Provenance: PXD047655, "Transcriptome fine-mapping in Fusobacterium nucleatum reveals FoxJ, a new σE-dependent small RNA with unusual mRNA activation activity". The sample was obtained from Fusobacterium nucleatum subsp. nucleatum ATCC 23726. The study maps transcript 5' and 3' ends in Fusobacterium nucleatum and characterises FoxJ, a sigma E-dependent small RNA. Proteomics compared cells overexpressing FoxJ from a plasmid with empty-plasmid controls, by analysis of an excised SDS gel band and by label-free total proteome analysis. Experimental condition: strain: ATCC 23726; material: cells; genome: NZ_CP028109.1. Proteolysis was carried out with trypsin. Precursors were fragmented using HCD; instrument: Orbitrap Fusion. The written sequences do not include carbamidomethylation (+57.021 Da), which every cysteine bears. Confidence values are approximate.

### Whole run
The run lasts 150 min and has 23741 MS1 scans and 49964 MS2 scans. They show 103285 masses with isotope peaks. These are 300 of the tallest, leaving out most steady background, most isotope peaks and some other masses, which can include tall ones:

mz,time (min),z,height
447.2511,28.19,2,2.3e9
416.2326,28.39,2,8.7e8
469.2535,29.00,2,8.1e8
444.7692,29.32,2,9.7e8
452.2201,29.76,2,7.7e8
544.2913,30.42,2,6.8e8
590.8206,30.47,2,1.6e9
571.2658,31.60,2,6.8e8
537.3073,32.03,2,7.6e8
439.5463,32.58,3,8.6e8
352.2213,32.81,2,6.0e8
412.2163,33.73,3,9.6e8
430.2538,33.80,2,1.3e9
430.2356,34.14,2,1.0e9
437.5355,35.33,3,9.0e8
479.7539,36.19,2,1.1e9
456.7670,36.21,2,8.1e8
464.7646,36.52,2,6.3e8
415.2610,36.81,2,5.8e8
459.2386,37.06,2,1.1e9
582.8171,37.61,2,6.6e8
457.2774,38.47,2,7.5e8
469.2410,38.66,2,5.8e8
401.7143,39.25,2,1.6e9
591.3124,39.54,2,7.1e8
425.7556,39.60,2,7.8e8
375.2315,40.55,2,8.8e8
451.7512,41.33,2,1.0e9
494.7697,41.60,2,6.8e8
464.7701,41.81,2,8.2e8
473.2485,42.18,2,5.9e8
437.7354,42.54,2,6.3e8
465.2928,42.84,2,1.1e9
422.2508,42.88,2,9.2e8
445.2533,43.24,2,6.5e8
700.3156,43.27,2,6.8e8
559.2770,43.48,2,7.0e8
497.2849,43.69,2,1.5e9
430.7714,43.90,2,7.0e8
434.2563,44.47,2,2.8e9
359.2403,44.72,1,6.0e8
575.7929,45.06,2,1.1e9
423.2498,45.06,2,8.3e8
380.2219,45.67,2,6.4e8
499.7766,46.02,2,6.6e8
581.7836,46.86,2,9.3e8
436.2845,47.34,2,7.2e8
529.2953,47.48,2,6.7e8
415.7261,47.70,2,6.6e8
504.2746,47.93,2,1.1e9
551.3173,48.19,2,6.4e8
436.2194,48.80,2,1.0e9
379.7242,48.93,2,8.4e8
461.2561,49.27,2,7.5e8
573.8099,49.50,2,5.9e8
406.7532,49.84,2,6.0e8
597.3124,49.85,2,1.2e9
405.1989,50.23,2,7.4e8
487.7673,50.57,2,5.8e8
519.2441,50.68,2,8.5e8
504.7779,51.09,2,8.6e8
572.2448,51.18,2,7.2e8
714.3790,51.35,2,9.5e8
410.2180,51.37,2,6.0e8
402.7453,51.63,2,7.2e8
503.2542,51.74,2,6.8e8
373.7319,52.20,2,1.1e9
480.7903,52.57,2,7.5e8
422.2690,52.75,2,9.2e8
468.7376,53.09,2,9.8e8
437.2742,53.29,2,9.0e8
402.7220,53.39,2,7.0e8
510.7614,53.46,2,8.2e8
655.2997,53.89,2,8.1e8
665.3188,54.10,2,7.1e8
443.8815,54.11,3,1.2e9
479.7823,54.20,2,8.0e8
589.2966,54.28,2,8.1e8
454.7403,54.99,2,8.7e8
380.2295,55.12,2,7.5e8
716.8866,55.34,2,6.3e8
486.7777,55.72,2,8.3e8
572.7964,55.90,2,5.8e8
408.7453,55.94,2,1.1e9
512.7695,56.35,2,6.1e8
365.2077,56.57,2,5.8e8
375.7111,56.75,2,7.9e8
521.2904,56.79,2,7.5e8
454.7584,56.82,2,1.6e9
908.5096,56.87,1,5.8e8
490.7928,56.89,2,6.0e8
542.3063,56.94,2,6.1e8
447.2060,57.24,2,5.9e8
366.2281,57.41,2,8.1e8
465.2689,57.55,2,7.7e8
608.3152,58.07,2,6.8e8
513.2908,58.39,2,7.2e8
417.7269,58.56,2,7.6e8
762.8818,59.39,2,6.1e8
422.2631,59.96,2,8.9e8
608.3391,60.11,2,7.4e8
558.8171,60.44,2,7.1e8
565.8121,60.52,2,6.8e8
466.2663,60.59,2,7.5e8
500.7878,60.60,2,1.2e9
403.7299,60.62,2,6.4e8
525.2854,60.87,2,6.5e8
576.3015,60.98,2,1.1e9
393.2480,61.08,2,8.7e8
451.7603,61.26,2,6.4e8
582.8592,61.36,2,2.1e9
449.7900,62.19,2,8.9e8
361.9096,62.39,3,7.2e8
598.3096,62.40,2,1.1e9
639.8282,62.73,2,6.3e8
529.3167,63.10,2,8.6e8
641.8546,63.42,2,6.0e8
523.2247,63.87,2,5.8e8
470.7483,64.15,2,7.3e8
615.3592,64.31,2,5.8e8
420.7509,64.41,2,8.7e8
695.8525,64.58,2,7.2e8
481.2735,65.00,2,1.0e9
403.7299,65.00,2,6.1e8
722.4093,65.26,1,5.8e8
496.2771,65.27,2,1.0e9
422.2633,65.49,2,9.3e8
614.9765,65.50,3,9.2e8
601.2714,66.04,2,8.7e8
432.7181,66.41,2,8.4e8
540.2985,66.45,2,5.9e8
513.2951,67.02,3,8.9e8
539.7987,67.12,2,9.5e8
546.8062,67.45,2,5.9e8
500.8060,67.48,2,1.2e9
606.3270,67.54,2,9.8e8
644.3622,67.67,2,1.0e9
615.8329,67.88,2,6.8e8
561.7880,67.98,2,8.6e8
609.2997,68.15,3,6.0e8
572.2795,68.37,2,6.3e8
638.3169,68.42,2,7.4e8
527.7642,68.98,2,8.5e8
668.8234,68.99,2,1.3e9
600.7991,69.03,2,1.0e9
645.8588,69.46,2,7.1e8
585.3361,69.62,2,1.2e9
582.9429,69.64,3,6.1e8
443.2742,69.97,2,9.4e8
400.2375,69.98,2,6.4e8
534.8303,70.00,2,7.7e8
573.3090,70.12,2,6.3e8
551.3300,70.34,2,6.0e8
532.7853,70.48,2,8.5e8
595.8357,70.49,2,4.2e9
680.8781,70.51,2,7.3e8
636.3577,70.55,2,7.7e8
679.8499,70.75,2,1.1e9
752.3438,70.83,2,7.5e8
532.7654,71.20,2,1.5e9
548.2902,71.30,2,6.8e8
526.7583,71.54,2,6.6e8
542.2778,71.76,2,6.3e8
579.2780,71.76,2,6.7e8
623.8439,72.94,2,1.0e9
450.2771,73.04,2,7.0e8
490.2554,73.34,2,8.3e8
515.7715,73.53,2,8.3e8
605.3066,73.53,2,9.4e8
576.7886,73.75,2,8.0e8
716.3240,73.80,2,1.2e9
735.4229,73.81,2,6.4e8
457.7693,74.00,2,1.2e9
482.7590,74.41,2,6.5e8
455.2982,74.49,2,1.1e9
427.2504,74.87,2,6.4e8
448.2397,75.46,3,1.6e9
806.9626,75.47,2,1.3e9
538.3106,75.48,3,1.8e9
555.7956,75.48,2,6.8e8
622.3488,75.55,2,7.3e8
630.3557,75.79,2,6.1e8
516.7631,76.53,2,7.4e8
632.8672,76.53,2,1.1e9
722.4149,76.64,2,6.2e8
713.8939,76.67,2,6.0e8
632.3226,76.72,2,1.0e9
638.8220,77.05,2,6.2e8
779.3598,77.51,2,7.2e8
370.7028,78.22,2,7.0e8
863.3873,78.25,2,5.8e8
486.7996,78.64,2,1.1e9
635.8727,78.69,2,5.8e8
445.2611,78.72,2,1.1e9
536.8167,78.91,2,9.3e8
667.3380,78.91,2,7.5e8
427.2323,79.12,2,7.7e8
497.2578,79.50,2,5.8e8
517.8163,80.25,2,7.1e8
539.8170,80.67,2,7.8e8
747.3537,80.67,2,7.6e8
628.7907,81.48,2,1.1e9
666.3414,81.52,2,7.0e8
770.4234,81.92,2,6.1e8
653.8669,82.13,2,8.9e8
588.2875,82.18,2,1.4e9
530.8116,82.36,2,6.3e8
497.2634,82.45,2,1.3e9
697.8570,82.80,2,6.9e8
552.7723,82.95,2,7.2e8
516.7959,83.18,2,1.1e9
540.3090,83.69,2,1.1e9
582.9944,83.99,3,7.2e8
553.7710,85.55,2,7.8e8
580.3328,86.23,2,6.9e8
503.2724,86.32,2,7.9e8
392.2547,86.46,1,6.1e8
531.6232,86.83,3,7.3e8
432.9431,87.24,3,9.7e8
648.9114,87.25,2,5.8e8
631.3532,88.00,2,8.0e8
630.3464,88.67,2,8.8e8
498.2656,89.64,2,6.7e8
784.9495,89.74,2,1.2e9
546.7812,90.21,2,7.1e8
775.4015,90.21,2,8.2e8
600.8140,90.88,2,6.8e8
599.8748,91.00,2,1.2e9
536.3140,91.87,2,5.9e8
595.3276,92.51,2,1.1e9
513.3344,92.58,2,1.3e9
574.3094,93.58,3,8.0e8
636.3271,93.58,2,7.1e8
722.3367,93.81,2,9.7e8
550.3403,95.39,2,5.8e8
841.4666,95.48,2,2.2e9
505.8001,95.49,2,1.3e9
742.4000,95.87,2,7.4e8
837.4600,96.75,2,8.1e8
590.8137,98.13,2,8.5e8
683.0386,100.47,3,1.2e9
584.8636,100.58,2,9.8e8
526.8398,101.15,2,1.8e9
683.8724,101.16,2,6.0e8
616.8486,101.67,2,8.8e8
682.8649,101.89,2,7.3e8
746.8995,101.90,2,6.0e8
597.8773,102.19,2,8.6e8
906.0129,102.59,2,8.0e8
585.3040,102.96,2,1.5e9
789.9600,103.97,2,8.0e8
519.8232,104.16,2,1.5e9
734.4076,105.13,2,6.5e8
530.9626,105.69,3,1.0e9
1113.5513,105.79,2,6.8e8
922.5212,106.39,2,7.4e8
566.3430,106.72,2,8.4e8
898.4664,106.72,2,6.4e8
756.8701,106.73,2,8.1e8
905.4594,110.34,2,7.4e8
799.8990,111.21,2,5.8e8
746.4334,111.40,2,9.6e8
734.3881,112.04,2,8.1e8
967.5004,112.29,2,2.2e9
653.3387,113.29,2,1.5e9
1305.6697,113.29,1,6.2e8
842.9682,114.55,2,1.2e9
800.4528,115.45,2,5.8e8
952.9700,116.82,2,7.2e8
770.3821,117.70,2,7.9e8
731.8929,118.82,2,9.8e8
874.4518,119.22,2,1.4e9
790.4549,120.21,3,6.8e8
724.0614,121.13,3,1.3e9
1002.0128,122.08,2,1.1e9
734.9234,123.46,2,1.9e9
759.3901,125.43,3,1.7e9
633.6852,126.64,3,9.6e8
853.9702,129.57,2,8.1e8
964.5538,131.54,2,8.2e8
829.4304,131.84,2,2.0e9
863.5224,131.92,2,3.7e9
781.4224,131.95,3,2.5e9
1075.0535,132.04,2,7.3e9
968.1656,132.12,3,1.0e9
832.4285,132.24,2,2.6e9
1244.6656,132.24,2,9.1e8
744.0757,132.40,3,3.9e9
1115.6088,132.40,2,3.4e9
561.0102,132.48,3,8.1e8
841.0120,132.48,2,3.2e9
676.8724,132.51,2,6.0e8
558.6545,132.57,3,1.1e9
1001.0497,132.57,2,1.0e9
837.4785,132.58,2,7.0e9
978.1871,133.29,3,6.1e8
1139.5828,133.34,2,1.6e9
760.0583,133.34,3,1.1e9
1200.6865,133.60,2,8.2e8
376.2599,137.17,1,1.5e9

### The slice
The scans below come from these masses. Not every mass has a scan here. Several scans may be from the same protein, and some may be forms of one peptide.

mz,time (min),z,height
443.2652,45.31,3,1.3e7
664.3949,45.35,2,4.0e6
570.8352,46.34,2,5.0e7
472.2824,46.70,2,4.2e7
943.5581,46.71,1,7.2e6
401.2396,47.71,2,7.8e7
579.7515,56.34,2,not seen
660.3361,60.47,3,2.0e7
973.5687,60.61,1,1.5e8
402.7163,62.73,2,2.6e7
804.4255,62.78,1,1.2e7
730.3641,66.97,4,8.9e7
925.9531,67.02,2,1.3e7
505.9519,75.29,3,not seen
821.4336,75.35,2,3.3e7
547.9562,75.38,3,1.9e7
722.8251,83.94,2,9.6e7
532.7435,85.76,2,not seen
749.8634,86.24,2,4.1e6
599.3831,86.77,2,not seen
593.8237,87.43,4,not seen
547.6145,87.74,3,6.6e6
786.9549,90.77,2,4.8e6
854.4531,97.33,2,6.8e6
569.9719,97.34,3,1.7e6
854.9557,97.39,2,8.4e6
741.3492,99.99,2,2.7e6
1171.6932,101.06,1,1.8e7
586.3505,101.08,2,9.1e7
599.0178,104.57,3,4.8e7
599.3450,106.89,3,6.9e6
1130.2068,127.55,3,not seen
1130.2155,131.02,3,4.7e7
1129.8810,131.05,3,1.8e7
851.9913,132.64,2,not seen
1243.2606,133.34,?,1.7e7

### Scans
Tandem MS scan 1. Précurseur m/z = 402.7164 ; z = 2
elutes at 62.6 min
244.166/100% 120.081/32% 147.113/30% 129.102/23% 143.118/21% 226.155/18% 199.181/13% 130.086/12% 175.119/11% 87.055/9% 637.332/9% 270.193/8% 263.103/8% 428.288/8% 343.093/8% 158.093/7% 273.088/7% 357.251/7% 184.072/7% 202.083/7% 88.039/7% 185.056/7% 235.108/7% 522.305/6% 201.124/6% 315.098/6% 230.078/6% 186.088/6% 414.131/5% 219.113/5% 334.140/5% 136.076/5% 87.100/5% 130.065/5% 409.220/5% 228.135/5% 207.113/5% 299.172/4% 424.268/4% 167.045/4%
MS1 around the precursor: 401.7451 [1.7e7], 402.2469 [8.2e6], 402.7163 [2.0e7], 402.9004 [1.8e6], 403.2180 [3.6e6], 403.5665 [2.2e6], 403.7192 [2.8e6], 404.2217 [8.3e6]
Potential peptides:
  NDFALPK (very strong)
Source protein: Aminotransferase (aspC, D5RCE4)
Fragment assignments: y(1) 147.113; y(2) 244.166; y(3) 357.251; y(4) 428.288; b(2) 230.078; y(1)-H2O 129.102; y(1)-NH3 130.086; y(2)-H2O 226.155; a(1) 87.055; a(2) 202.083; internal FA 219.113; internal DF-CO 235.108; internal DF 263.103; internal DFA 334.140; imm(D) 88.039; imm(F) 120.081

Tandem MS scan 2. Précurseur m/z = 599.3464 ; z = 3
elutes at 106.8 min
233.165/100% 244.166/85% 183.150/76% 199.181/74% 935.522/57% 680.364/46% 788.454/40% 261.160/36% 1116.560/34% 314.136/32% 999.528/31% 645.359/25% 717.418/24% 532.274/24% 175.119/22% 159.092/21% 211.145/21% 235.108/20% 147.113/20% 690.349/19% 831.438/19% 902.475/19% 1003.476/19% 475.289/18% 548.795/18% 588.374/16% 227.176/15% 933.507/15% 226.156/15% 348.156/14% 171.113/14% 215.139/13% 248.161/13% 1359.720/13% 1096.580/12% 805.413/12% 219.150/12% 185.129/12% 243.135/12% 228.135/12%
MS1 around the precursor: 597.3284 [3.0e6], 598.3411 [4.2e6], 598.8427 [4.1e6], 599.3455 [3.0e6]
Potential peptides:
  IIPIPTDIKN(deam)DFALPK (strong)
Source protein: Aminotransferase (aspC, D5RCE4)
Fragment assignments: y(1) 147.113; y(2) 244.166; y(7) 805.413; y(8) 933.507; y(12) 1359.720; y(12)++ 680.364; b(2) 227.176; y(2)-H2O 226.156; a(2) 199.181; internal PTD 314.136

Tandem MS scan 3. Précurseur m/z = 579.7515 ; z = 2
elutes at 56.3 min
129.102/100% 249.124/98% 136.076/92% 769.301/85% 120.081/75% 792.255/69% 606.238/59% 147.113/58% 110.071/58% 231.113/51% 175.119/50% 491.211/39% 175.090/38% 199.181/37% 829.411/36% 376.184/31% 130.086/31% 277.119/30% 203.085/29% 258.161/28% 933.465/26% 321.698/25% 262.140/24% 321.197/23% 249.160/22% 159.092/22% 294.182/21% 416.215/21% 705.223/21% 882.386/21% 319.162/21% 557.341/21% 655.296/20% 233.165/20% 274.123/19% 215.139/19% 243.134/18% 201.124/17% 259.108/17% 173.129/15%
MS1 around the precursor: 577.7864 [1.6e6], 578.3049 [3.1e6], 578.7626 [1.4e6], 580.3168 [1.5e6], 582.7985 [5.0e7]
Potential peptides:
  EFIYDDNDK (very strong)
Source protein: Aminotransferase (aspC, D5RCE4)
Fragment assignments: y(1) 147.113; y(2) 262.140; y(3) 376.184; y(4) 491.211; y(5) 606.238; y(6) 769.301; y(7) 882.386; b(2) 277.119; y(1)-H2O 129.102; y(1)-NH3 130.086; b(2)-H2O 259.108; a(2) 249.124; imm(F) 120.081; imm(Y) 136.076

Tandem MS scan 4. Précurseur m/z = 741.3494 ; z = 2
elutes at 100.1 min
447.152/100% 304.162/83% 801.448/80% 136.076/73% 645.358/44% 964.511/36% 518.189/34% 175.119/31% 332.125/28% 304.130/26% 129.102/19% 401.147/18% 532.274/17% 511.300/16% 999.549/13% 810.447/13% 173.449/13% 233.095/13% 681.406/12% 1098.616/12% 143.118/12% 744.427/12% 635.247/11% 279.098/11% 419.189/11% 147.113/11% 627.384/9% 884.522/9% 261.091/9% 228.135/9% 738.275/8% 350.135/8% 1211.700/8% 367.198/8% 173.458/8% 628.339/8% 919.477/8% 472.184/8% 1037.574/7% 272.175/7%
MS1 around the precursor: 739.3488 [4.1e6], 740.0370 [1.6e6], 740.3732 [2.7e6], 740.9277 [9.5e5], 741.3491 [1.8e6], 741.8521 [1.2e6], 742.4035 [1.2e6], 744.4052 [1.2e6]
Potential peptides:
  (pyro)-QGYDAYGVILDER (very strong)
Source protein: D-alanine--D-alanine ligase (ddl, Q8RDQ4)
Fragment assignments: y(1) 175.119; y(2) 304.162; y(3) 419.189; y(4) 532.274; y(5) 645.358; y(6) 744.427; y(7) 801.448; y(8) 964.511; b(3) 332.125; b(4) 447.152; b(5) 518.189; b(7) 738.275; a(3) 304.130; internal YD 279.098; internal YDA 350.135; imm(Y) 136.076

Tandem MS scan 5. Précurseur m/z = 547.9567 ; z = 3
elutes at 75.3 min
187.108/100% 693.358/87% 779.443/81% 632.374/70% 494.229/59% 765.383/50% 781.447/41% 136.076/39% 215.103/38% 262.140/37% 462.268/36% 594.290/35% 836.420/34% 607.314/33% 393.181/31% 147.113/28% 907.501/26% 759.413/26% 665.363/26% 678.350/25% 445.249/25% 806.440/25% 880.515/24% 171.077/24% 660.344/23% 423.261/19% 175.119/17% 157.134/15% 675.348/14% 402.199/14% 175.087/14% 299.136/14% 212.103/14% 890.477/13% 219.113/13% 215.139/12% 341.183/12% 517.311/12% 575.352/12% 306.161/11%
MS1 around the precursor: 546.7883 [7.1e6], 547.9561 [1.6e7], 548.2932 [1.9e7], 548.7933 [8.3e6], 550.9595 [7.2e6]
Potential peptides:
  KYTGSGVLASAITMDK (very strong)
Source protein: D-alanine--D-alanine ligase (ddl, Q8RDQ4)
Fragment assignments: y(1) 147.113; y(2) 262.140; y(3) 393.181; y(4) 494.229; y(5) 607.314; y(6) 678.350; y(7) 765.383; y(8) 836.420; b(6) 594.290; b(7) 693.358; b(8) 806.440; y(6)-H2O 660.344; b(7)-H2O 675.348; a(7) 665.363; internal IT 215.139; imm(Y) 136.076
Probably co-isolated: STQFGLSSLR (2+), giving y(1) 175.119; y(4) 462.268; y(5) 575.352; y(6) 632.374; y(7) 779.443; y(8) 907.501

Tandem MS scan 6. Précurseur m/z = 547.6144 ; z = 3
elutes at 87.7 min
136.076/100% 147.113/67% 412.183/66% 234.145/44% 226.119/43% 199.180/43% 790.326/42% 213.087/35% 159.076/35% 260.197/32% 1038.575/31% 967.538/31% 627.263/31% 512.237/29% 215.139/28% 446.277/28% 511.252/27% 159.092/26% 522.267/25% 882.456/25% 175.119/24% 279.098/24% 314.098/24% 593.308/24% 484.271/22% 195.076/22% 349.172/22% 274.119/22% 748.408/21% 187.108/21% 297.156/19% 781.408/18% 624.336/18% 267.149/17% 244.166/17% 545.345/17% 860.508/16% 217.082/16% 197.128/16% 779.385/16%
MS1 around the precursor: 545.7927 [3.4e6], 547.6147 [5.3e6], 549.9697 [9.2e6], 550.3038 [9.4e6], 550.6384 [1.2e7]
Potential peptides:
  IIPQADVLYDYDSK via the M+1 peak (strong)
Source protein: D-alanine--D-alanine ligase (ddl, Q8RDQ4)
Fragment assignments: y(1) 147.113; y(2) 234.145; y(3) 349.172; y(4) 512.237; y(5) 627.263; y(6) 790.326; a(2) 199.180; internal PQA 297.156; internal PQAD 412.183; internal PQADV 511.252; internal PQADVL 624.336; imm(Y) 136.076

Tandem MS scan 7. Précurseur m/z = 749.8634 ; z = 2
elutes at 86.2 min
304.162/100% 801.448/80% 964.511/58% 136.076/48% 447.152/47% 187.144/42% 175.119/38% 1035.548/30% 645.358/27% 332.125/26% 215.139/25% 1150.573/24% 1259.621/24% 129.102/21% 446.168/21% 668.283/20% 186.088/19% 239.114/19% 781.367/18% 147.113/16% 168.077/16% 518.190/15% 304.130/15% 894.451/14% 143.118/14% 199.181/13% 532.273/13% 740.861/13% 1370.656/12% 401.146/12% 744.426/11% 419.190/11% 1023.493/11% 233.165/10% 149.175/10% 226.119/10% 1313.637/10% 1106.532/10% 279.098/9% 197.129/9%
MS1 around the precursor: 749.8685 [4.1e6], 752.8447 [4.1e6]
Against scan 4, this peptide measures about 17.03 Da heavier. Recurring here: that scan's y(1), y(2), y(3), y(4), y(5), y(6), y(7) and y(8).
Potential peptides:
  QGYDAYGVILDER (very strong)
Source protein: D-alanine--D-alanine ligase (ddl, Q8RDQ4)
Fragment assignments: y(1) 175.119; y(2) 304.162; y(3) 419.190; y(4) 532.273; y(5) 645.358; y(6) 744.426; y(7) 801.448; y(8) 964.511; y(9) 1035.548; y(10) 1150.573; y(11) 1313.637; y(12) 1370.656; b(2) 186.088; b(2)-H2O 168.077; b(3)-NH3 332.125; b(4)-H2O 446.168; b(4)-NH3 447.152; b(5)-NH3 518.190; precursor-H2O++ 740.861; internal YD 279.098; imm(Y) 136.076

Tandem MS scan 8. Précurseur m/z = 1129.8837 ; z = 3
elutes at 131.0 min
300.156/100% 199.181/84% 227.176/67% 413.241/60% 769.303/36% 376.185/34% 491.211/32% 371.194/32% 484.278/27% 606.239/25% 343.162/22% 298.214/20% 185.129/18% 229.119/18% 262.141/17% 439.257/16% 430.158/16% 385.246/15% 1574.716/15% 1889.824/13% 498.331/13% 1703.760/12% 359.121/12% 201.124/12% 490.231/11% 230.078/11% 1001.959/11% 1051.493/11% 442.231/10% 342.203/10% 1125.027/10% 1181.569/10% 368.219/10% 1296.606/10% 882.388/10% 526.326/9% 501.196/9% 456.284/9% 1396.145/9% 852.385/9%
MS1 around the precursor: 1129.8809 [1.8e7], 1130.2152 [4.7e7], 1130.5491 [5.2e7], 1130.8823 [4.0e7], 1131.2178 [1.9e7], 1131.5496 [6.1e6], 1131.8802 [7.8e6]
Relative to scan 3, the neutral mass is about 2229.14 Da heavier. Shared peaks include scan 3's y(2), y(3), y(4), y(5), y(6) and y(7).
Potential peptides:
  LLADLAAENDLFVIADEPYREFIYDDNDK (very strong)
Source protein: Aminotransferase (aspC, D5RCE4)
Fragment assignments: y(2) 262.141; y(3) 376.185; y(4) 491.211; y(5) 606.239; y(6) 769.303; y(7) 882.388; y(12) 1574.716; y(13) 1703.760; y(13)++ 852.385; y(15) 1889.824; y(16)++ 1001.959; y(17)++ 1051.493; y(18)++ 1125.027; y(19)++ 1181.569; y(23)++ 1396.145; b(2) 227.176; b(3) 298.214; b(4) 413.241; b(5) 526.326; a(2) 199.181; a(4) 385.246; a(5) 498.331; internal LA 185.129; internal DL-CO 201.124; internal DL 229.119; internal ND 230.078; internal LAD 300.156; internal NDL 343.162; internal END 359.121; internal ADLA 371.194; internal AEND 430.158; internal NDLF 490.231

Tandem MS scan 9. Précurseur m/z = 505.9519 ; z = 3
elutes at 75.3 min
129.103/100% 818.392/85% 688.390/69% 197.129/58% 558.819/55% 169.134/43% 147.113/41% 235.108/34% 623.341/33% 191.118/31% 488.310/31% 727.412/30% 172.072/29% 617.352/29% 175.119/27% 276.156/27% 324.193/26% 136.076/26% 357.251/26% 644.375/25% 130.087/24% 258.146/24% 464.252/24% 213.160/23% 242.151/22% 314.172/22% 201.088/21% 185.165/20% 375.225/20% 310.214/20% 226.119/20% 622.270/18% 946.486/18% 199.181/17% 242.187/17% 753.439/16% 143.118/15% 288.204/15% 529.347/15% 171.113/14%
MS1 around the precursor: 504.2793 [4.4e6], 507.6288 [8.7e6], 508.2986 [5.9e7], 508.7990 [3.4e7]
Potential peptides:
  FPVIIKPVDEGSSK (strong)
Source protein: D-alanine--D-alanine ligase (ddl, Q8RDQ4)
Fragment assignments: y(1) 147.113; y(6) 622.270; y(8) 818.392; y(9) 946.486; y(1)-H2O 129.103; y(1)-NH3 130.087

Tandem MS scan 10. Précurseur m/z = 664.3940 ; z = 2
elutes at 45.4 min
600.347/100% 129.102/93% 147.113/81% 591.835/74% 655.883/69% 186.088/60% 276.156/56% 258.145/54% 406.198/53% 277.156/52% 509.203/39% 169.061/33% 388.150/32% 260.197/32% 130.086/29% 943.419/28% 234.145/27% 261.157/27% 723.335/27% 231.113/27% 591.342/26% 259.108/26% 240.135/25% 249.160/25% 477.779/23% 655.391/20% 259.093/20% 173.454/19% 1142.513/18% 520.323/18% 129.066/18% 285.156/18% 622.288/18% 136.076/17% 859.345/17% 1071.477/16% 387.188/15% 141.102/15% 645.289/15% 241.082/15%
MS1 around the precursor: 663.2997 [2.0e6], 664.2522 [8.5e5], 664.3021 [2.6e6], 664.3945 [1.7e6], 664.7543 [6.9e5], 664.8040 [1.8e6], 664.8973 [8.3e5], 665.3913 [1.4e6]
Potential peptides:
  RRDIIVNSLNK (strong)
Source protein: Aminotransferase (aspC, D5RCE4)
Fragment assignments: y(1) 147.113; y(2) 261.157; b(8)++ 477.779; b(10)++ 591.342; y(1)-H2O 129.102; y(1)-NH3 130.086; precursor-H2O++ 655.391; precursor-NH3++ 655.883
Probably co-isolated: GQAGAGYTICDSK (2+), giving b(2) 186.088; y(2) 234.145; y(4) 509.203; y(5) 622.288; y(6) 723.335; y(8) 943.419; y(10) 1071.477; y(11) 1142.513

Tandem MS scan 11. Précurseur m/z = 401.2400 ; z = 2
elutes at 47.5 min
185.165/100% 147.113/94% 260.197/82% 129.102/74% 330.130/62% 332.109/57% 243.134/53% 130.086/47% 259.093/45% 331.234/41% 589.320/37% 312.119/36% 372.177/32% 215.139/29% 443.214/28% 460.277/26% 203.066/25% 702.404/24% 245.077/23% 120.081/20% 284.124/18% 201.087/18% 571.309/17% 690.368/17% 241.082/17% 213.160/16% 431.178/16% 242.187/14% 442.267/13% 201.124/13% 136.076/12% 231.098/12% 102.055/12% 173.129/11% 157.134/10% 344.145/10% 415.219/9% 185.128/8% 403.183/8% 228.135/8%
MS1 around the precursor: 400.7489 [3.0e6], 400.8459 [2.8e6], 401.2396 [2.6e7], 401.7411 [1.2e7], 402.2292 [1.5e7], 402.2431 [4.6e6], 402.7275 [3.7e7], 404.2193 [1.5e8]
Potential peptides:
  VLEEALK (strong)
Source protein: Aminotransferase (aspC, D5RCE4)
Fragment assignments: y(1) 147.113; y(2) 260.197; y(3) 331.234; y(4) 460.277; y(5) 589.320; y(6) 702.404; b(2) 213.160; y(1)-H2O 129.102; y(1)-NH3 130.086; y(2)-H2O 242.187; y(4)-H2O 442.267; y(5)-H2O 571.309; a(2) 185.165; internal AL-CO 157.134; internal AL 185.128; internal EA 201.087; internal LE-CO 215.139; internal EE-CO 231.098; internal EE-H2O 241.082; internal LE 243.134; internal EE 259.093; internal EEA-H2O 312.119; internal EEA 330.130; internal LEE 372.177; internal LEEA 443.214; imm(E) 102.055

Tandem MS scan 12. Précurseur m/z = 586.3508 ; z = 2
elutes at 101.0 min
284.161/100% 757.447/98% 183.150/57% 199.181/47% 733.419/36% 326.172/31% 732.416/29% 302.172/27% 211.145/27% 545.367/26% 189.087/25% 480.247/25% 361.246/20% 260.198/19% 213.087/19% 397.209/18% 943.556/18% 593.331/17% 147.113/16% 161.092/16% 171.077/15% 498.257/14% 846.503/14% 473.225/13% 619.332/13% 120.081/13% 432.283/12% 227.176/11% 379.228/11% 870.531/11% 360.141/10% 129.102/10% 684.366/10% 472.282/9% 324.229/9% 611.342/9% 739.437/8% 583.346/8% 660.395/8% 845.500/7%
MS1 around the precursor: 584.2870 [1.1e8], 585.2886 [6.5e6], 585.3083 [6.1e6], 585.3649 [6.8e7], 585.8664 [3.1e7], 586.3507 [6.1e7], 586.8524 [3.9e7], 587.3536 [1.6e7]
Potential peptides:
  TSLIPDLATLK (very strong)
Source protein: D-alanine--D-alanine ligase (ddl, Q8RDQ4)
Fragment assignments: y(1) 147.113; y(2) 260.198; y(3) 361.246; y(4) 432.283; y(5) 545.367; y(6) 660.395; y(7) 757.447; y(7)++ 379.228; y(8) 870.531; b(2) 189.087; b(3) 302.172; y(1)-H2O 129.102; y(7)-H2O 739.437; b(2)-H2O 171.077; b(3)-H2O 284.161; a(2) 161.092; internal IP-CO 183.150; internal LI-CO 199.181; internal IP 211.145; internal PD 213.087; internal LI 227.176; internal LIP 324.229; internal IPD 326.172; internal PDLA 397.209; internal PDLAT 498.257; internal PDLATL 611.342

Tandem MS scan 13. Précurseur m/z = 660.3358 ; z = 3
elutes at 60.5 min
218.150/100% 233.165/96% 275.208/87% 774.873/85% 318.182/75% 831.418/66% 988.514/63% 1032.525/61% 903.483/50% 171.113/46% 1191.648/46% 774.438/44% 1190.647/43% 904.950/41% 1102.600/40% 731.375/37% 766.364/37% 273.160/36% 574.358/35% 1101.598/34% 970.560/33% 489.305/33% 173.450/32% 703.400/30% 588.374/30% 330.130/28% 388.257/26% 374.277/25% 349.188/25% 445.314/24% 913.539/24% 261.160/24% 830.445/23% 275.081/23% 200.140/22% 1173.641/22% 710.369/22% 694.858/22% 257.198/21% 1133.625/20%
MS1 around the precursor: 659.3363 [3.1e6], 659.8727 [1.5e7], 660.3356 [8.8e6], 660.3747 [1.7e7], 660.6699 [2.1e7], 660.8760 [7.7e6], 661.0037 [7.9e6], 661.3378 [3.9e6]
Potential peptides:
  GLFLCNNKEEAEEAVKK (very strong)
Source protein: D-alanine--D-alanine ligase (ddl, Q8RDQ4)
Fragment assignments: y(2) 275.208; y(3) 374.277; y(4) 445.314; y(5) 574.358; y(6) 703.400; y(7) 774.438; y(8) 903.483; y(9) 1032.525; y(12)++ 694.858; y(13)++ 774.873; y(14)++ 831.418; y(15)++ 904.950; b(2) 171.113; b(3) 318.182; y(2)-H2O 257.198; y(13)-NH3++ 766.364; internal LF-CO 233.165; internal LF 261.160; internal CN 275.081; internal EEA 330.130
Probably co-isolated: KGYGPEVVTGIAK (2+), giving y(2) 218.150; b(3) 349.188; y(4) 388.257; y(5) 489.305; y(6) 588.374; b(7) 731.375; b(8) 830.445; y(9) 913.539; y(10) 970.560; b(10) 988.514; b(11) 1101.598; y(11) 1133.625; y(12) 1190.647

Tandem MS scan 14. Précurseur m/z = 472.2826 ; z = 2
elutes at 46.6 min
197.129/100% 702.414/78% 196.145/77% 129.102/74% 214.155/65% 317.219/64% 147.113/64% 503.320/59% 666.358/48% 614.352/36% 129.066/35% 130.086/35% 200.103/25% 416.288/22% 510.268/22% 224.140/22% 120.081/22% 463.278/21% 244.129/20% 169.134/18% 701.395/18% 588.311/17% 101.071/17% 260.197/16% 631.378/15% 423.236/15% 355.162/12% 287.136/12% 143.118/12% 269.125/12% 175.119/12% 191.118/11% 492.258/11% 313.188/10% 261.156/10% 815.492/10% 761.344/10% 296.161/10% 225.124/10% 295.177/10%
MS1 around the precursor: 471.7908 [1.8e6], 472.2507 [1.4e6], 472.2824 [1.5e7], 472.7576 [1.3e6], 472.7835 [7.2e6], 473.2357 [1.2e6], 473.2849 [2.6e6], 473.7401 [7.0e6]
Potential peptides:
  QIAQSVGIK (very strong)
Source protein: D-alanine--D-alanine ligase (ddl, Q8RDQ4)
Fragment assignments: y(1) 147.113; y(2) 260.197; y(3) 317.219; y(4) 416.288; y(5) 503.320; y(6) 631.378; y(7) 702.414; y(8) 815.492; b(3) 313.188; y(1)-H2O 129.102; y(1)-NH3 130.086; y(6)-NH3 614.352; b(2)-H2O 224.140; b(2)-NH3 225.124; b(3)-H2O 295.177; b(3)-NH3 296.161; b(4)-H2O 423.236; b(5)-H2O 510.268; b(7)-H2O 666.358; a(1) 101.071; a(2) 214.155; precursor-H2O++ 463.278; internal AQ 200.103; internal SVG 244.129; internal AQS-H2O 269.125; internal AQS 287.136

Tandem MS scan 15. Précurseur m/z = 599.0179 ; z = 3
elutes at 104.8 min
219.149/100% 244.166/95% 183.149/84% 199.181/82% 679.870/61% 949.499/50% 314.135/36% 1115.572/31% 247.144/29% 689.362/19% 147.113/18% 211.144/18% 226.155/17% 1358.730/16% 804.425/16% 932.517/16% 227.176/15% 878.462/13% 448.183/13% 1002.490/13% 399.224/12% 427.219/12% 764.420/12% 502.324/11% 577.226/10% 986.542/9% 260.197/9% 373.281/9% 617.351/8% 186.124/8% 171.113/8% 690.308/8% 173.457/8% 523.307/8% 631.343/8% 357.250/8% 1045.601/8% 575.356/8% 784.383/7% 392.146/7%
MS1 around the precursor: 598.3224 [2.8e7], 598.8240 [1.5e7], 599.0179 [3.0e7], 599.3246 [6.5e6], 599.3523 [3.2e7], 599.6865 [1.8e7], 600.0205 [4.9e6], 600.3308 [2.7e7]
Against scan 2, this peptide measures about 0.99 Da lighter. Recurring here: that scan's b(2), y(1) and y(2). Shifted by that mass, divided by the ion's charge: that scan's y(7) to 804.425, y(8) to 932.517, y(12) to 1358.730, y(12)++ to 679.870.
Potential peptides:
  IIPIPTDIKNDFALPK (very strong)
Source protein: Aminotransferase (aspC, D5RCE4)
Fragment assignments: y(1) 147.113; y(2) 244.166; y(3) 357.250; y(5) 575.356; y(7) 804.425; y(8) 932.517; y(9) 1045.601; y(9)++ 523.307; y(11)++ 631.343; y(12) 1358.730; y(12)++ 679.870; b(2) 227.176; y(2)-H2O 226.155; a(2) 199.181; internal PTD 314.135; internal IPTD 427.219; internal NDFA 448.183
Probably co-isolated: FVANFDELLK (2+), giving b(2) 247.144; y(2) 260.197; y(3) 373.281; y(4) 502.324; y(5) 617.351; y(6) 764.420; y(7) 878.462; y(8) 949.499

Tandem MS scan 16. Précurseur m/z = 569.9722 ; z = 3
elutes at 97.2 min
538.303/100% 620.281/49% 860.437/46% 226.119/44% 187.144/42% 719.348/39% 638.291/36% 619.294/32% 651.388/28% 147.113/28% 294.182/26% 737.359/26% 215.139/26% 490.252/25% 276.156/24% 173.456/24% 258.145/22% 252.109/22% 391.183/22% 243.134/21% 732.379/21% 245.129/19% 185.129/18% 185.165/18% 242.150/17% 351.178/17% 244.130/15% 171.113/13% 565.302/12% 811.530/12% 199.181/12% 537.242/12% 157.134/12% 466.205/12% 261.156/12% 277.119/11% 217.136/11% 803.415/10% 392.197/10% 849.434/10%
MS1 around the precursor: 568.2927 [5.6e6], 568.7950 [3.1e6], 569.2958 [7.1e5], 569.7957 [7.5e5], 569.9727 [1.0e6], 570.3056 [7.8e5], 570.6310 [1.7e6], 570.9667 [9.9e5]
Potential peptides:
  LAAPTVEQYAVASLM(ox)K (weak)
Source protein: Aminotransferase (aspC, D5RCE4), if the peptide is right
Fragment assignments: y(1) 147.113; y(5) 565.302; b(2) 185.129; y(2)-NH3 277.119; a(2) 157.134
Probably co-isolated: GGHVDATVLGALEVDEK (3+), giving b(3) 252.109; y(2) 276.156; b(4) 351.178; y(3) 391.183; b(5) 466.205; y(4) 490.252; b(6) 537.242; y(5) 619.294; b(7) 638.291; y(6) 732.379; b(8) 737.359; y(7) 803.415; y(8) 860.437

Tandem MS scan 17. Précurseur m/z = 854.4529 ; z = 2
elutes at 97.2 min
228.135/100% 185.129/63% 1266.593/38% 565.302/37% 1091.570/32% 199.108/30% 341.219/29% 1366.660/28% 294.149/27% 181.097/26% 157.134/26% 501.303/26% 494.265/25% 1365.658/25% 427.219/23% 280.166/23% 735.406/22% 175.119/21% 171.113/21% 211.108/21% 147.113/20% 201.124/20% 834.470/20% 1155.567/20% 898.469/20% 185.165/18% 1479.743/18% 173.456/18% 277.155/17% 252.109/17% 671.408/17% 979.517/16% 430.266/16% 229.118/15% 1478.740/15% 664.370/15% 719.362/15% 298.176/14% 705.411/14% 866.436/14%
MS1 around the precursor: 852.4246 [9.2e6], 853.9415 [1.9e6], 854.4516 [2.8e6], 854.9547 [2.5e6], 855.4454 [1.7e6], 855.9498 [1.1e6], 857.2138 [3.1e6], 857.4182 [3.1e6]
Potential peptides:
  LAAPTVEQYAVASLM(ox)K (very strong)
Source protein: Aminotransferase (aspC, D5RCE4)
Fragment assignments: y(1) 147.113; y(2) 294.149; y(4) 494.265; y(5) 565.302; y(6) 664.370; y(7) 735.406; y(8) 898.469; y(10) 1155.567; b(2) 185.129; y(4)-CH4SO 430.266; y(5)-CH4SO 501.303; y(7)-CH4SO 671.408; y(8)-CH4SO 834.470; y(10)-CH4SO 1091.570; a(2) 157.134; internal PTV-H2O 280.166; internal PTV 298.176; internal PTVE 427.219

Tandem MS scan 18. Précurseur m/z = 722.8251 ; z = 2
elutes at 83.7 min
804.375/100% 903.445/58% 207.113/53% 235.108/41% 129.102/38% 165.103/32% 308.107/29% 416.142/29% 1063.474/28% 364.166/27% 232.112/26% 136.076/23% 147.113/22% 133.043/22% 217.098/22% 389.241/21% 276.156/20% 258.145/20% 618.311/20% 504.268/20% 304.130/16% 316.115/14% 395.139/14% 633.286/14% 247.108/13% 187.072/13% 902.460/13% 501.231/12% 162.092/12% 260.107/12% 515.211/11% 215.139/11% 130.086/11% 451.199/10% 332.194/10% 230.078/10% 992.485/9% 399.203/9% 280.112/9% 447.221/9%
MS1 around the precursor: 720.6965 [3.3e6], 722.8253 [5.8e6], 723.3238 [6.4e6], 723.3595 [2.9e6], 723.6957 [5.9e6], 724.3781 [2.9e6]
Potential peptides:
  FSFCVGENDIEK (very strong)
Source protein: Aminotransferase (aspC, D5RCE4)
Fragment assignments: y(1) 147.113; y(2) 276.156; y(3) 389.241; y(4) 504.268; y(5) 618.311; y(7) 804.375; y(8) 903.445; y(9) 1063.474; b(2) 235.108; y(1)-H2O 129.102; y(1)-NH3 130.086; y(2)-H2O 258.145; b(2)-H2O 217.098; b(3)-H2O 364.166; a(2) 207.113; internal GE 187.072; internal ND 230.078; internal CV-CO 232.112; internal CV 260.107; internal FC-CO 280.112; internal FC 308.107; internal SFC 395.139; internal GEND 416.142; imm(C(cam)) 133.043

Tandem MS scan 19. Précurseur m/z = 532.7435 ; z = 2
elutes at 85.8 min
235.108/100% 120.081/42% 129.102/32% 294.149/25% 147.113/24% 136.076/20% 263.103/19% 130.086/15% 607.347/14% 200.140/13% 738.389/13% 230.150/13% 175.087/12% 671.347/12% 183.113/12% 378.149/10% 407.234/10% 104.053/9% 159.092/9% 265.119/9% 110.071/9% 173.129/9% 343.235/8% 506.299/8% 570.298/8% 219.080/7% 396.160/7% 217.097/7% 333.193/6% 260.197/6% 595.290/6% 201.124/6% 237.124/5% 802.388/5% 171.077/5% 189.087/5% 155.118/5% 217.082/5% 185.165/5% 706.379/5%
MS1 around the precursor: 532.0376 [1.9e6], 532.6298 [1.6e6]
Potential peptides:
  DFMTYIM(ox)K (very strong)
Source protein: Aminotransferase (aspC, D5RCE4)
Fragment assignments: y(1) 147.113; y(2) 294.149; y(3) 407.234; y(4) 570.298; y(5) 671.347; y(6) 802.388; b(2) 263.103; y(1)-H2O 129.102; y(1)-NH3 130.086; y(2)-CH4SO 230.150; y(3)-CH4SO 343.235; y(4)-CH4SO 506.299; y(5)-CH4SO 607.347; y(6)-CH4SO 738.389; a(2) 235.108; internal TY-CO 237.124; internal TY 265.119; internal MTY-H2O 378.149; internal MTY 396.160; imm(M) 104.053; imm(F) 120.081; imm(Y) 136.076

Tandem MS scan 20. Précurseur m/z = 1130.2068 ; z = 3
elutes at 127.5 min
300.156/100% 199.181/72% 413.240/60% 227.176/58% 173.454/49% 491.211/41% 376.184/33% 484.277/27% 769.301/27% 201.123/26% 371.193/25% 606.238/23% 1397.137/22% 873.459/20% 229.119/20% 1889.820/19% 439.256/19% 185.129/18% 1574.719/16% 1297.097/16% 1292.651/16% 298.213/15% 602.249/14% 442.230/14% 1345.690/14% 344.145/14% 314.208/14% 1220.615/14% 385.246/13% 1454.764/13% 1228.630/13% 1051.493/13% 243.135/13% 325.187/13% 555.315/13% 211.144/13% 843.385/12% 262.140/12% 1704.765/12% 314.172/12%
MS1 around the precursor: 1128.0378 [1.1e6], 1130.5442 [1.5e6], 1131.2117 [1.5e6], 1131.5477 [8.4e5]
Compared with scan 8, the neutral mass is about 0.97 Da heavier. Recurring here: that scan's y(2), y(3), y(4), y(5), y(6), y(12), y(15) and y(17)++.
Potential peptides:
  LLADLAAEN(deam)DLFVIADEPYREFIYDDNDK (moderate)
  LLADLAAENDLFVIADEPYREFIYDDNDK via the M+1 peak (very weak)
Source protein: Aminotransferase (aspC, D5RCE4), if the peptide is right
Fragment assignments (best match): y(2) 262.140; y(3) 376.184; y(4) 491.211; y(5) 606.238; y(6) 769.301; y(12) 1574.719; y(15) 1889.820; y(17)++ 1051.493; b(2) 227.176; b(3) 298.213; b(4) 413.240; y(13)-H2O++ 843.385; a(2) 199.181; a(4) 385.246; internal LA 185.129; internal DL-CO 201.123; internal DL 229.119; internal LAD 300.156; internal N(deam)DL 344.145; internal ADLA 371.193

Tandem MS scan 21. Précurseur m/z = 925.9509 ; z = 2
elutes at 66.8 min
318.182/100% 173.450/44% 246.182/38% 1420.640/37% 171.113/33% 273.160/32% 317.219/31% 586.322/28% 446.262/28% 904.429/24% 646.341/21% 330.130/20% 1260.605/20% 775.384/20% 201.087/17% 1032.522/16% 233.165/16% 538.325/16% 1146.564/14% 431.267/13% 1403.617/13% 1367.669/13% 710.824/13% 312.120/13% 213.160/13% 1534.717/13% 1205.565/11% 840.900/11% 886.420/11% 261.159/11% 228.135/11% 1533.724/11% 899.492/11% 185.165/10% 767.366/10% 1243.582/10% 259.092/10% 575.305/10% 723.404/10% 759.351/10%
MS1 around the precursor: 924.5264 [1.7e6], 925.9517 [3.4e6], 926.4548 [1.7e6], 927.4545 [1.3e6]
Compared with scan 13, this peptide measures about 128.10 Da lighter. Shared peaks include that scan's b(2) and b(3). Shifted by that mass: that scan's y(3) to 246.182 (y(2) here), y(4) to 317.219 (y(3) here), y(5) to 446.262 (y(4) here), y(6) to 575.305 (y(5) here), y(7) to 646.341 (y(6) here).
Potential peptides:
  GLFLCNNKEEAEEAVK (very strong)
Source protein: D-alanine--D-alanine ligase (ddl, Q8RDQ4)
Fragment assignments: y(2) 246.182; y(3) 317.219; y(4) 446.262; y(5) 575.305; y(6) 646.341; y(7) 775.384; y(8) 904.429; y(9) 1032.522; y(10) 1146.564; y(11) 1260.605; y(12) 1420.640; y(12)++ 710.824; y(13) 1533.724; y(13)++ 767.366; y(14)++ 840.900; b(2) 171.113; b(3) 318.182; b(4) 431.267; b(10) 1205.565; y(8)-H2O 886.420; y(11)-NH3 1243.582; y(12)-NH3 1403.617; internal EA 201.087; internal LF-CO 233.165; internal EE 259.092; internal LF 261.159; internal EEA-H2O 312.120; internal EEA 330.130; y(13) isotope 1534.717

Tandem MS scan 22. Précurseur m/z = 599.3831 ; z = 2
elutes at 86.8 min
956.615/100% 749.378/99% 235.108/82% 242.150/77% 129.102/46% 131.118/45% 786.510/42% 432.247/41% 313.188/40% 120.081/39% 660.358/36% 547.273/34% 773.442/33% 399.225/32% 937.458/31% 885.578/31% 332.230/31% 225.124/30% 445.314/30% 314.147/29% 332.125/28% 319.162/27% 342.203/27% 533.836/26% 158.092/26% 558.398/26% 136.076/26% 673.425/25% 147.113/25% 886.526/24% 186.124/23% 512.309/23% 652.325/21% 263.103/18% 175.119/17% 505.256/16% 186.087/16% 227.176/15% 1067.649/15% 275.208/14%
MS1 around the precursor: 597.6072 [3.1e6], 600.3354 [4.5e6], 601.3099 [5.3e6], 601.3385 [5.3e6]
Potential peptides:
  IQAVLDILGKK (very strong)
Source protein: D-alanine--D-alanine ligase (ddl, Q8RDQ4)
Fragment assignments: y(1) 147.113; y(2) 275.208; y(3) 332.230; y(4) 445.314; y(5) 558.398; y(6) 673.425; y(7) 786.510; y(8) 885.578; y(9) 956.615; b(2) 242.150; b(3) 313.188; y(1)-H2O 129.102; y(10)-NH3 1067.649; y(10)-H2O++ 533.836; b(2)-NH3 225.124; internal LDI 342.203; internal AVLD 399.225
Probably co-isolated: NAQLLIDIGDK (2+), giving b(2) 186.087; b(3) 314.147; y(3) 319.162; y(4) 432.247; y(5) 547.273; y(6) 660.358; y(7) 773.442; y(8) 886.526

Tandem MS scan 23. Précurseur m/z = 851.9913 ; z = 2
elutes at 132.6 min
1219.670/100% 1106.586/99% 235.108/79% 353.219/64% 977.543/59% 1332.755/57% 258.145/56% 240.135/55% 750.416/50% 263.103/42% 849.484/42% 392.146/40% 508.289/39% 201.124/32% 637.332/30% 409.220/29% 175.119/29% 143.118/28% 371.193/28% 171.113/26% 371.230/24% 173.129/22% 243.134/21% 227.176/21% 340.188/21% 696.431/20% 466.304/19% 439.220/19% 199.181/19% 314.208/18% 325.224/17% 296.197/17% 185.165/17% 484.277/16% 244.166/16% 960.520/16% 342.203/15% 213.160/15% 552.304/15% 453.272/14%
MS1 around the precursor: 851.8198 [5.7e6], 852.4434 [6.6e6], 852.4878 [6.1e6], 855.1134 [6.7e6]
Potential peptides:
  GISILLEQVIEVYAR (very strong)
Source protein: Aminotransferase (aspC, D5RCE4)
Fragment assignments: y(1) 175.119; y(3) 409.220; y(4) 508.289; y(5) 637.332; y(6) 750.416; y(7) 849.484; y(8) 977.543; y(9) 1106.586; y(10) 1219.670; y(11) 1332.755; b(2) 171.113; b(3) 258.145; b(4) 371.230; y(8)-NH3 960.520; b(3)-H2O 240.135; b(4)-H2O 353.219; b(5)-H2O 466.304; a(2) 143.118; internal IS-CO 173.129; internal VI-CO 185.165; internal IL-CO 199.181; internal IS 201.124; internal VI 213.160; internal IL 227.176; internal YA 235.108; internal LE 243.134; internal ISI-H2O 296.197; internal ISI 314.208; internal VIE 342.203; internal LEQ 371.193; internal LLEQ 484.277

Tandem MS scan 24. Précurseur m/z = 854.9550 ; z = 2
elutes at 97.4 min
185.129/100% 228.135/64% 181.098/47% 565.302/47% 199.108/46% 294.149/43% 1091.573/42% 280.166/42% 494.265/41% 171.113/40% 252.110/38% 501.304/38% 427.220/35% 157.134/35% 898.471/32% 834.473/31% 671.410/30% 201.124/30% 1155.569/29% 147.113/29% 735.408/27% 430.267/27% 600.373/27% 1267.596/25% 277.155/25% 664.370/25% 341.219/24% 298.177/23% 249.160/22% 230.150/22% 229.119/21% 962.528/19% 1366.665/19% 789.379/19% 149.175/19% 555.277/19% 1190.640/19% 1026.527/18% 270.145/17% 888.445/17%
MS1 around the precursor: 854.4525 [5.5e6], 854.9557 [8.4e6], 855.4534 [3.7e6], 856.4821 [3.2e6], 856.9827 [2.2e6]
Potential peptides:
  LAAPTVEQYAVASLM(ox)K via the M+1 peak (very strong)
Source protein: Aminotransferase (aspC, D5RCE4)
Fragment assignments: y(1) 147.113; y(2) 294.149; y(4) 494.265; y(5) 565.302; y(6) 664.370; y(7) 735.408; y(8) 898.471; y(9) 1026.527; y(10) 1155.569; b(2) 185.129; y(2)-CH4SO 230.150; y(4)-CH4SO 430.267; y(5)-CH4SO 501.304; y(6)-CH4SO 600.373; y(7)-CH4SO 671.410; y(8)-CH4SO 834.473; y(9)-CH4SO 962.528; y(10)-CH4SO 1091.573; y(11)-CH4SO 1190.640; a(2) 157.134; internal APT 270.145; internal PTV-H2O 280.166; internal PTV 298.177; internal PTVE 427.220; internal PTVEQ 555.277

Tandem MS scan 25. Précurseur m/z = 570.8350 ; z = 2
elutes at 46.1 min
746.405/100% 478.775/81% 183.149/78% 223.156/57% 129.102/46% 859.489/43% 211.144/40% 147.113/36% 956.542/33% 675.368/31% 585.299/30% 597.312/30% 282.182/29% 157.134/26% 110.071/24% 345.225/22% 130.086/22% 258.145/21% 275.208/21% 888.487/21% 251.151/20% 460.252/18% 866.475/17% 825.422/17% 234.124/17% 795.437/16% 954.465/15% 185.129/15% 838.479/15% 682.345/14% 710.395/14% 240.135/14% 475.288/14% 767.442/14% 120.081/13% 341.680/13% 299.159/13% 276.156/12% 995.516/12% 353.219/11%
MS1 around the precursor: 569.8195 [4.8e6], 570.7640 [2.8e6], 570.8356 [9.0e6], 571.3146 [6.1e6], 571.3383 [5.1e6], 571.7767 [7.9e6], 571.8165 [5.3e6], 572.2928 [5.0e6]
Potential peptides:
  LAPLAAEAEKK (very strong)
Source protein: Aminotransferase (aspC, D5RCE4)
Fragment assignments: y(1) 147.113; y(2) 275.208; y(4) 475.288; y(6) 675.368; y(7) 746.405; y(8) 859.489; y(9) 956.542; y(9)++ 478.775; b(2) 185.129; b(3) 282.182; y(1)-H2O 129.102; y(1)-NH3 130.086; a(2) 157.134; internal PL-CO 183.149; internal PL 211.144; internal EK-H2O 240.135; internal EK 258.145; internal APLA 353.219
Probably co-isolated: STEDLHDLGR (2+), giving y(3) 345.225; y(4) 460.252; y(5) 597.312; y(6) 710.395; y(7) 825.422; y(8) 954.465

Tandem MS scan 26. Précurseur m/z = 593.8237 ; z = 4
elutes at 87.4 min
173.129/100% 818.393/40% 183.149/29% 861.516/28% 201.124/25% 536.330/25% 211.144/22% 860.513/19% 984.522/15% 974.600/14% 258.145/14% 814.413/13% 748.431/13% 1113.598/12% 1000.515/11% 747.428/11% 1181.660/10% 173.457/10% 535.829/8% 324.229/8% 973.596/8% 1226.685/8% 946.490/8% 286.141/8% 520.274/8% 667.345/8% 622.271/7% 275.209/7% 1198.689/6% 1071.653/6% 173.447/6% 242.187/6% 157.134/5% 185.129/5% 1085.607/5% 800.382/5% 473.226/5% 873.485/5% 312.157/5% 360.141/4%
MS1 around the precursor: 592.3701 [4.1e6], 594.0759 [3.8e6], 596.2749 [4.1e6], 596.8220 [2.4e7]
Relative to scan 9, the neutral mass is about 856.43 Da heavier. Recurring here: scan 9's y(6), y(8) and y(9).
Potential peptides:
  TVEEIERFPVIIKPVDEGSSK (strong)
Source protein: a variant or close relative of D-alanine--D-alanine ligase (ddl, Q8RDQ4)
Fragment assignments: y(6) 622.271; y(8) 818.393; y(9) 946.490; b(2) 201.124; b(20)++ 1113.598; y(8)-H2O 800.382; b(3)-H2O 312.157; a(2) 173.129

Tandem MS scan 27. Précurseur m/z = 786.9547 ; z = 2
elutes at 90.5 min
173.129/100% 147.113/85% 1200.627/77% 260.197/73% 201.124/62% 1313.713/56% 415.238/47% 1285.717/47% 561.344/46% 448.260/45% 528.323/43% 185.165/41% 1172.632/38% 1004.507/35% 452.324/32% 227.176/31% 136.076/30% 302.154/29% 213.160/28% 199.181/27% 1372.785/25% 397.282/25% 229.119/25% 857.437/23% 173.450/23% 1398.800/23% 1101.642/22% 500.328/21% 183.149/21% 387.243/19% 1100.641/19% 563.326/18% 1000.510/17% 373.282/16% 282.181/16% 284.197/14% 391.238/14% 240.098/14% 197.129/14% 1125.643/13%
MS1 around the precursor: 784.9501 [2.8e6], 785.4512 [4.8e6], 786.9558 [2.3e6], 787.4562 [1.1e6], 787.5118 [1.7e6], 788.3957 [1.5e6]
Potential peptides:
  TVEEIERFPVIIK (very strong)
Source protein: a variant or close relative of D-alanine--D-alanine ligase (ddl, Q8RDQ4)
Fragment assignments: y(1) 147.113; y(2) 260.197; y(3) 373.282; y(11) 1372.785; b(2) 201.124; b(7) 857.437; b(8) 1004.507; b(10) 1200.627; b(11) 1313.713; a(2) 173.129; a(10) 1172.632; a(11) 1285.717; internal VI-CO 185.165; internal PV 197.129; internal II-CO 199.181; internal VI 213.160; internal II 227.176; internal VE 229.119

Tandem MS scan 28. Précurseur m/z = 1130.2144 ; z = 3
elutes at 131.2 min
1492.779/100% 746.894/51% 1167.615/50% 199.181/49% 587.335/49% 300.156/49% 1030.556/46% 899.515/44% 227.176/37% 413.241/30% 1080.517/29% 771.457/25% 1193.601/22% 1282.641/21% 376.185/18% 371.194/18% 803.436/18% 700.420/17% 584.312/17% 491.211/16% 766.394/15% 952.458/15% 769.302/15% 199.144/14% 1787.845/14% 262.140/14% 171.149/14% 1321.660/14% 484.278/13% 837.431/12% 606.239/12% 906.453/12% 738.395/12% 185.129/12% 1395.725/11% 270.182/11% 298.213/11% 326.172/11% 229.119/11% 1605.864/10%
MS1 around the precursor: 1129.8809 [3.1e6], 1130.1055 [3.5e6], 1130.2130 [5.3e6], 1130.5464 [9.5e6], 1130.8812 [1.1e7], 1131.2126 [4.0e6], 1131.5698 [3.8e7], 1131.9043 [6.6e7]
Potential peptides:
  LLADLAAENDLFVIADEPYREFIYDDNDK via the M+1 peak (very weak)
  LLADLAAEN(deam)DLFVIADEPYREFIYDDNDK (very weak)
Source protein: Aminotransferase (aspC, D5RCE4), if the peptide is right
Fragment assignments (best match): y(2) 262.140; y(3) 376.185; y(4) 491.211; y(5) 606.239; y(6) 769.302; b(2) 227.176; b(3) 298.213; b(4) 413.241; a(2) 199.181; internal LAD 300.156; internal ADLA 371.194

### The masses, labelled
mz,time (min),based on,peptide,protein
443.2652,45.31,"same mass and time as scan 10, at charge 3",RRDIIVNSLNK,aspC
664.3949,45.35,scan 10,RRDIIVNSLNK,aspC
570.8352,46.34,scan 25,LAPLAAEAEKK,aspC
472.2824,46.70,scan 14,QIAQSVGIK,ddl
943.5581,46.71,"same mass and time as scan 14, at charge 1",QIAQSVGIK,ddl
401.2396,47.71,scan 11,VLEEALK,aspC
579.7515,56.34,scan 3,EFIYDDNDK,aspC
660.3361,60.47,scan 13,GLFLCNNKEEAEEAVKK,ddl
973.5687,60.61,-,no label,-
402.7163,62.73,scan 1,NDFALPK,aspC
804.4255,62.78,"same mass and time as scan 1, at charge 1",NDFALPK,aspC
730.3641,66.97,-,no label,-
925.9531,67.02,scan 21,GLFLCNNKEEAEEAVK,ddl
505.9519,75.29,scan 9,FPVIIKPVDEGSSK,ddl
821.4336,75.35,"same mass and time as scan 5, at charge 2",KYTGSGVLASAITMDK,ddl
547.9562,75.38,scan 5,KYTGSGVLASAITMDK,ddl
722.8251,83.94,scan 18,FSFCVGENDIEK,aspC
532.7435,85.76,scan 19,DFMTYIM(ox)K,aspC
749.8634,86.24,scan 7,QGYDAYGVILDER,ddl
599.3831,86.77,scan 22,IQAVLDILGKK,ddl
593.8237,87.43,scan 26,TVEEIERFPVIIKPVDEGSSK,a variant or close relative of ddl
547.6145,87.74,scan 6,IIPQADVLYDYDSK via the M+1 peak,ddl
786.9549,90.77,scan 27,TVEEIERFPVIIK,a variant or close relative of ddl
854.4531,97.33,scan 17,LAAPTVEQYAVASLM(ox)K,aspC
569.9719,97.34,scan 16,LAAPTVEQYAVASLM(ox)K (uncertain),"aspC, if the peptide is right"
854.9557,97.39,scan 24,LAAPTVEQYAVASLM(ox)K via the M+1 peak,aspC
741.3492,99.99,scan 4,(pyro)-QGYDAYGVILDER,ddl
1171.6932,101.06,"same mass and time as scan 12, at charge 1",TSLIPDLATLK,ddl
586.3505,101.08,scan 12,TSLIPDLATLK,ddl
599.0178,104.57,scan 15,IIPIPTDIKNDFALPK,aspC
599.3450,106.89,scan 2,IIPIPTDIKN(deam)DFALPK,aspC
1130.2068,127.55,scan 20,LLADLAAEN(deam)DLFVIADEPYREFIYDDNDK (uncertain),"aspC, if the peptide is right"
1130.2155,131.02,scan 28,LLADLAAENDLFVIADEPYREFIYDDNDK via the M+1 peak (only a guess),"aspC, if the peptide is right"
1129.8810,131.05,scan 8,LLADLAAENDLFVIADEPYREFIYDDNDK,aspC
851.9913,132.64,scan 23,GISILLEQVIEVYAR,aspC
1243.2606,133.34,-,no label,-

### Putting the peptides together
- Scans 1, 2, 3, 8, 10, 11, 15, 17, 18, 19, 23, 24 and 25: 11 peptides of Aminotransferase (aspC, D5RCE4). These scans cover residues 18-28, 67-81, 136-151, 186-214, 254-261, 267-282, 298-308, 371-382 and 386-392 of its 396 residues. Scans 16, 20 and 28 may belong here too.
- Scans 4, 5, 6, 7, 9, 12, 13, 14, 21, 22, 26 and 27: 11 peptides of D-alanine--D-alanine ligase (ddl, Q8RDQ4) or of its close relatives.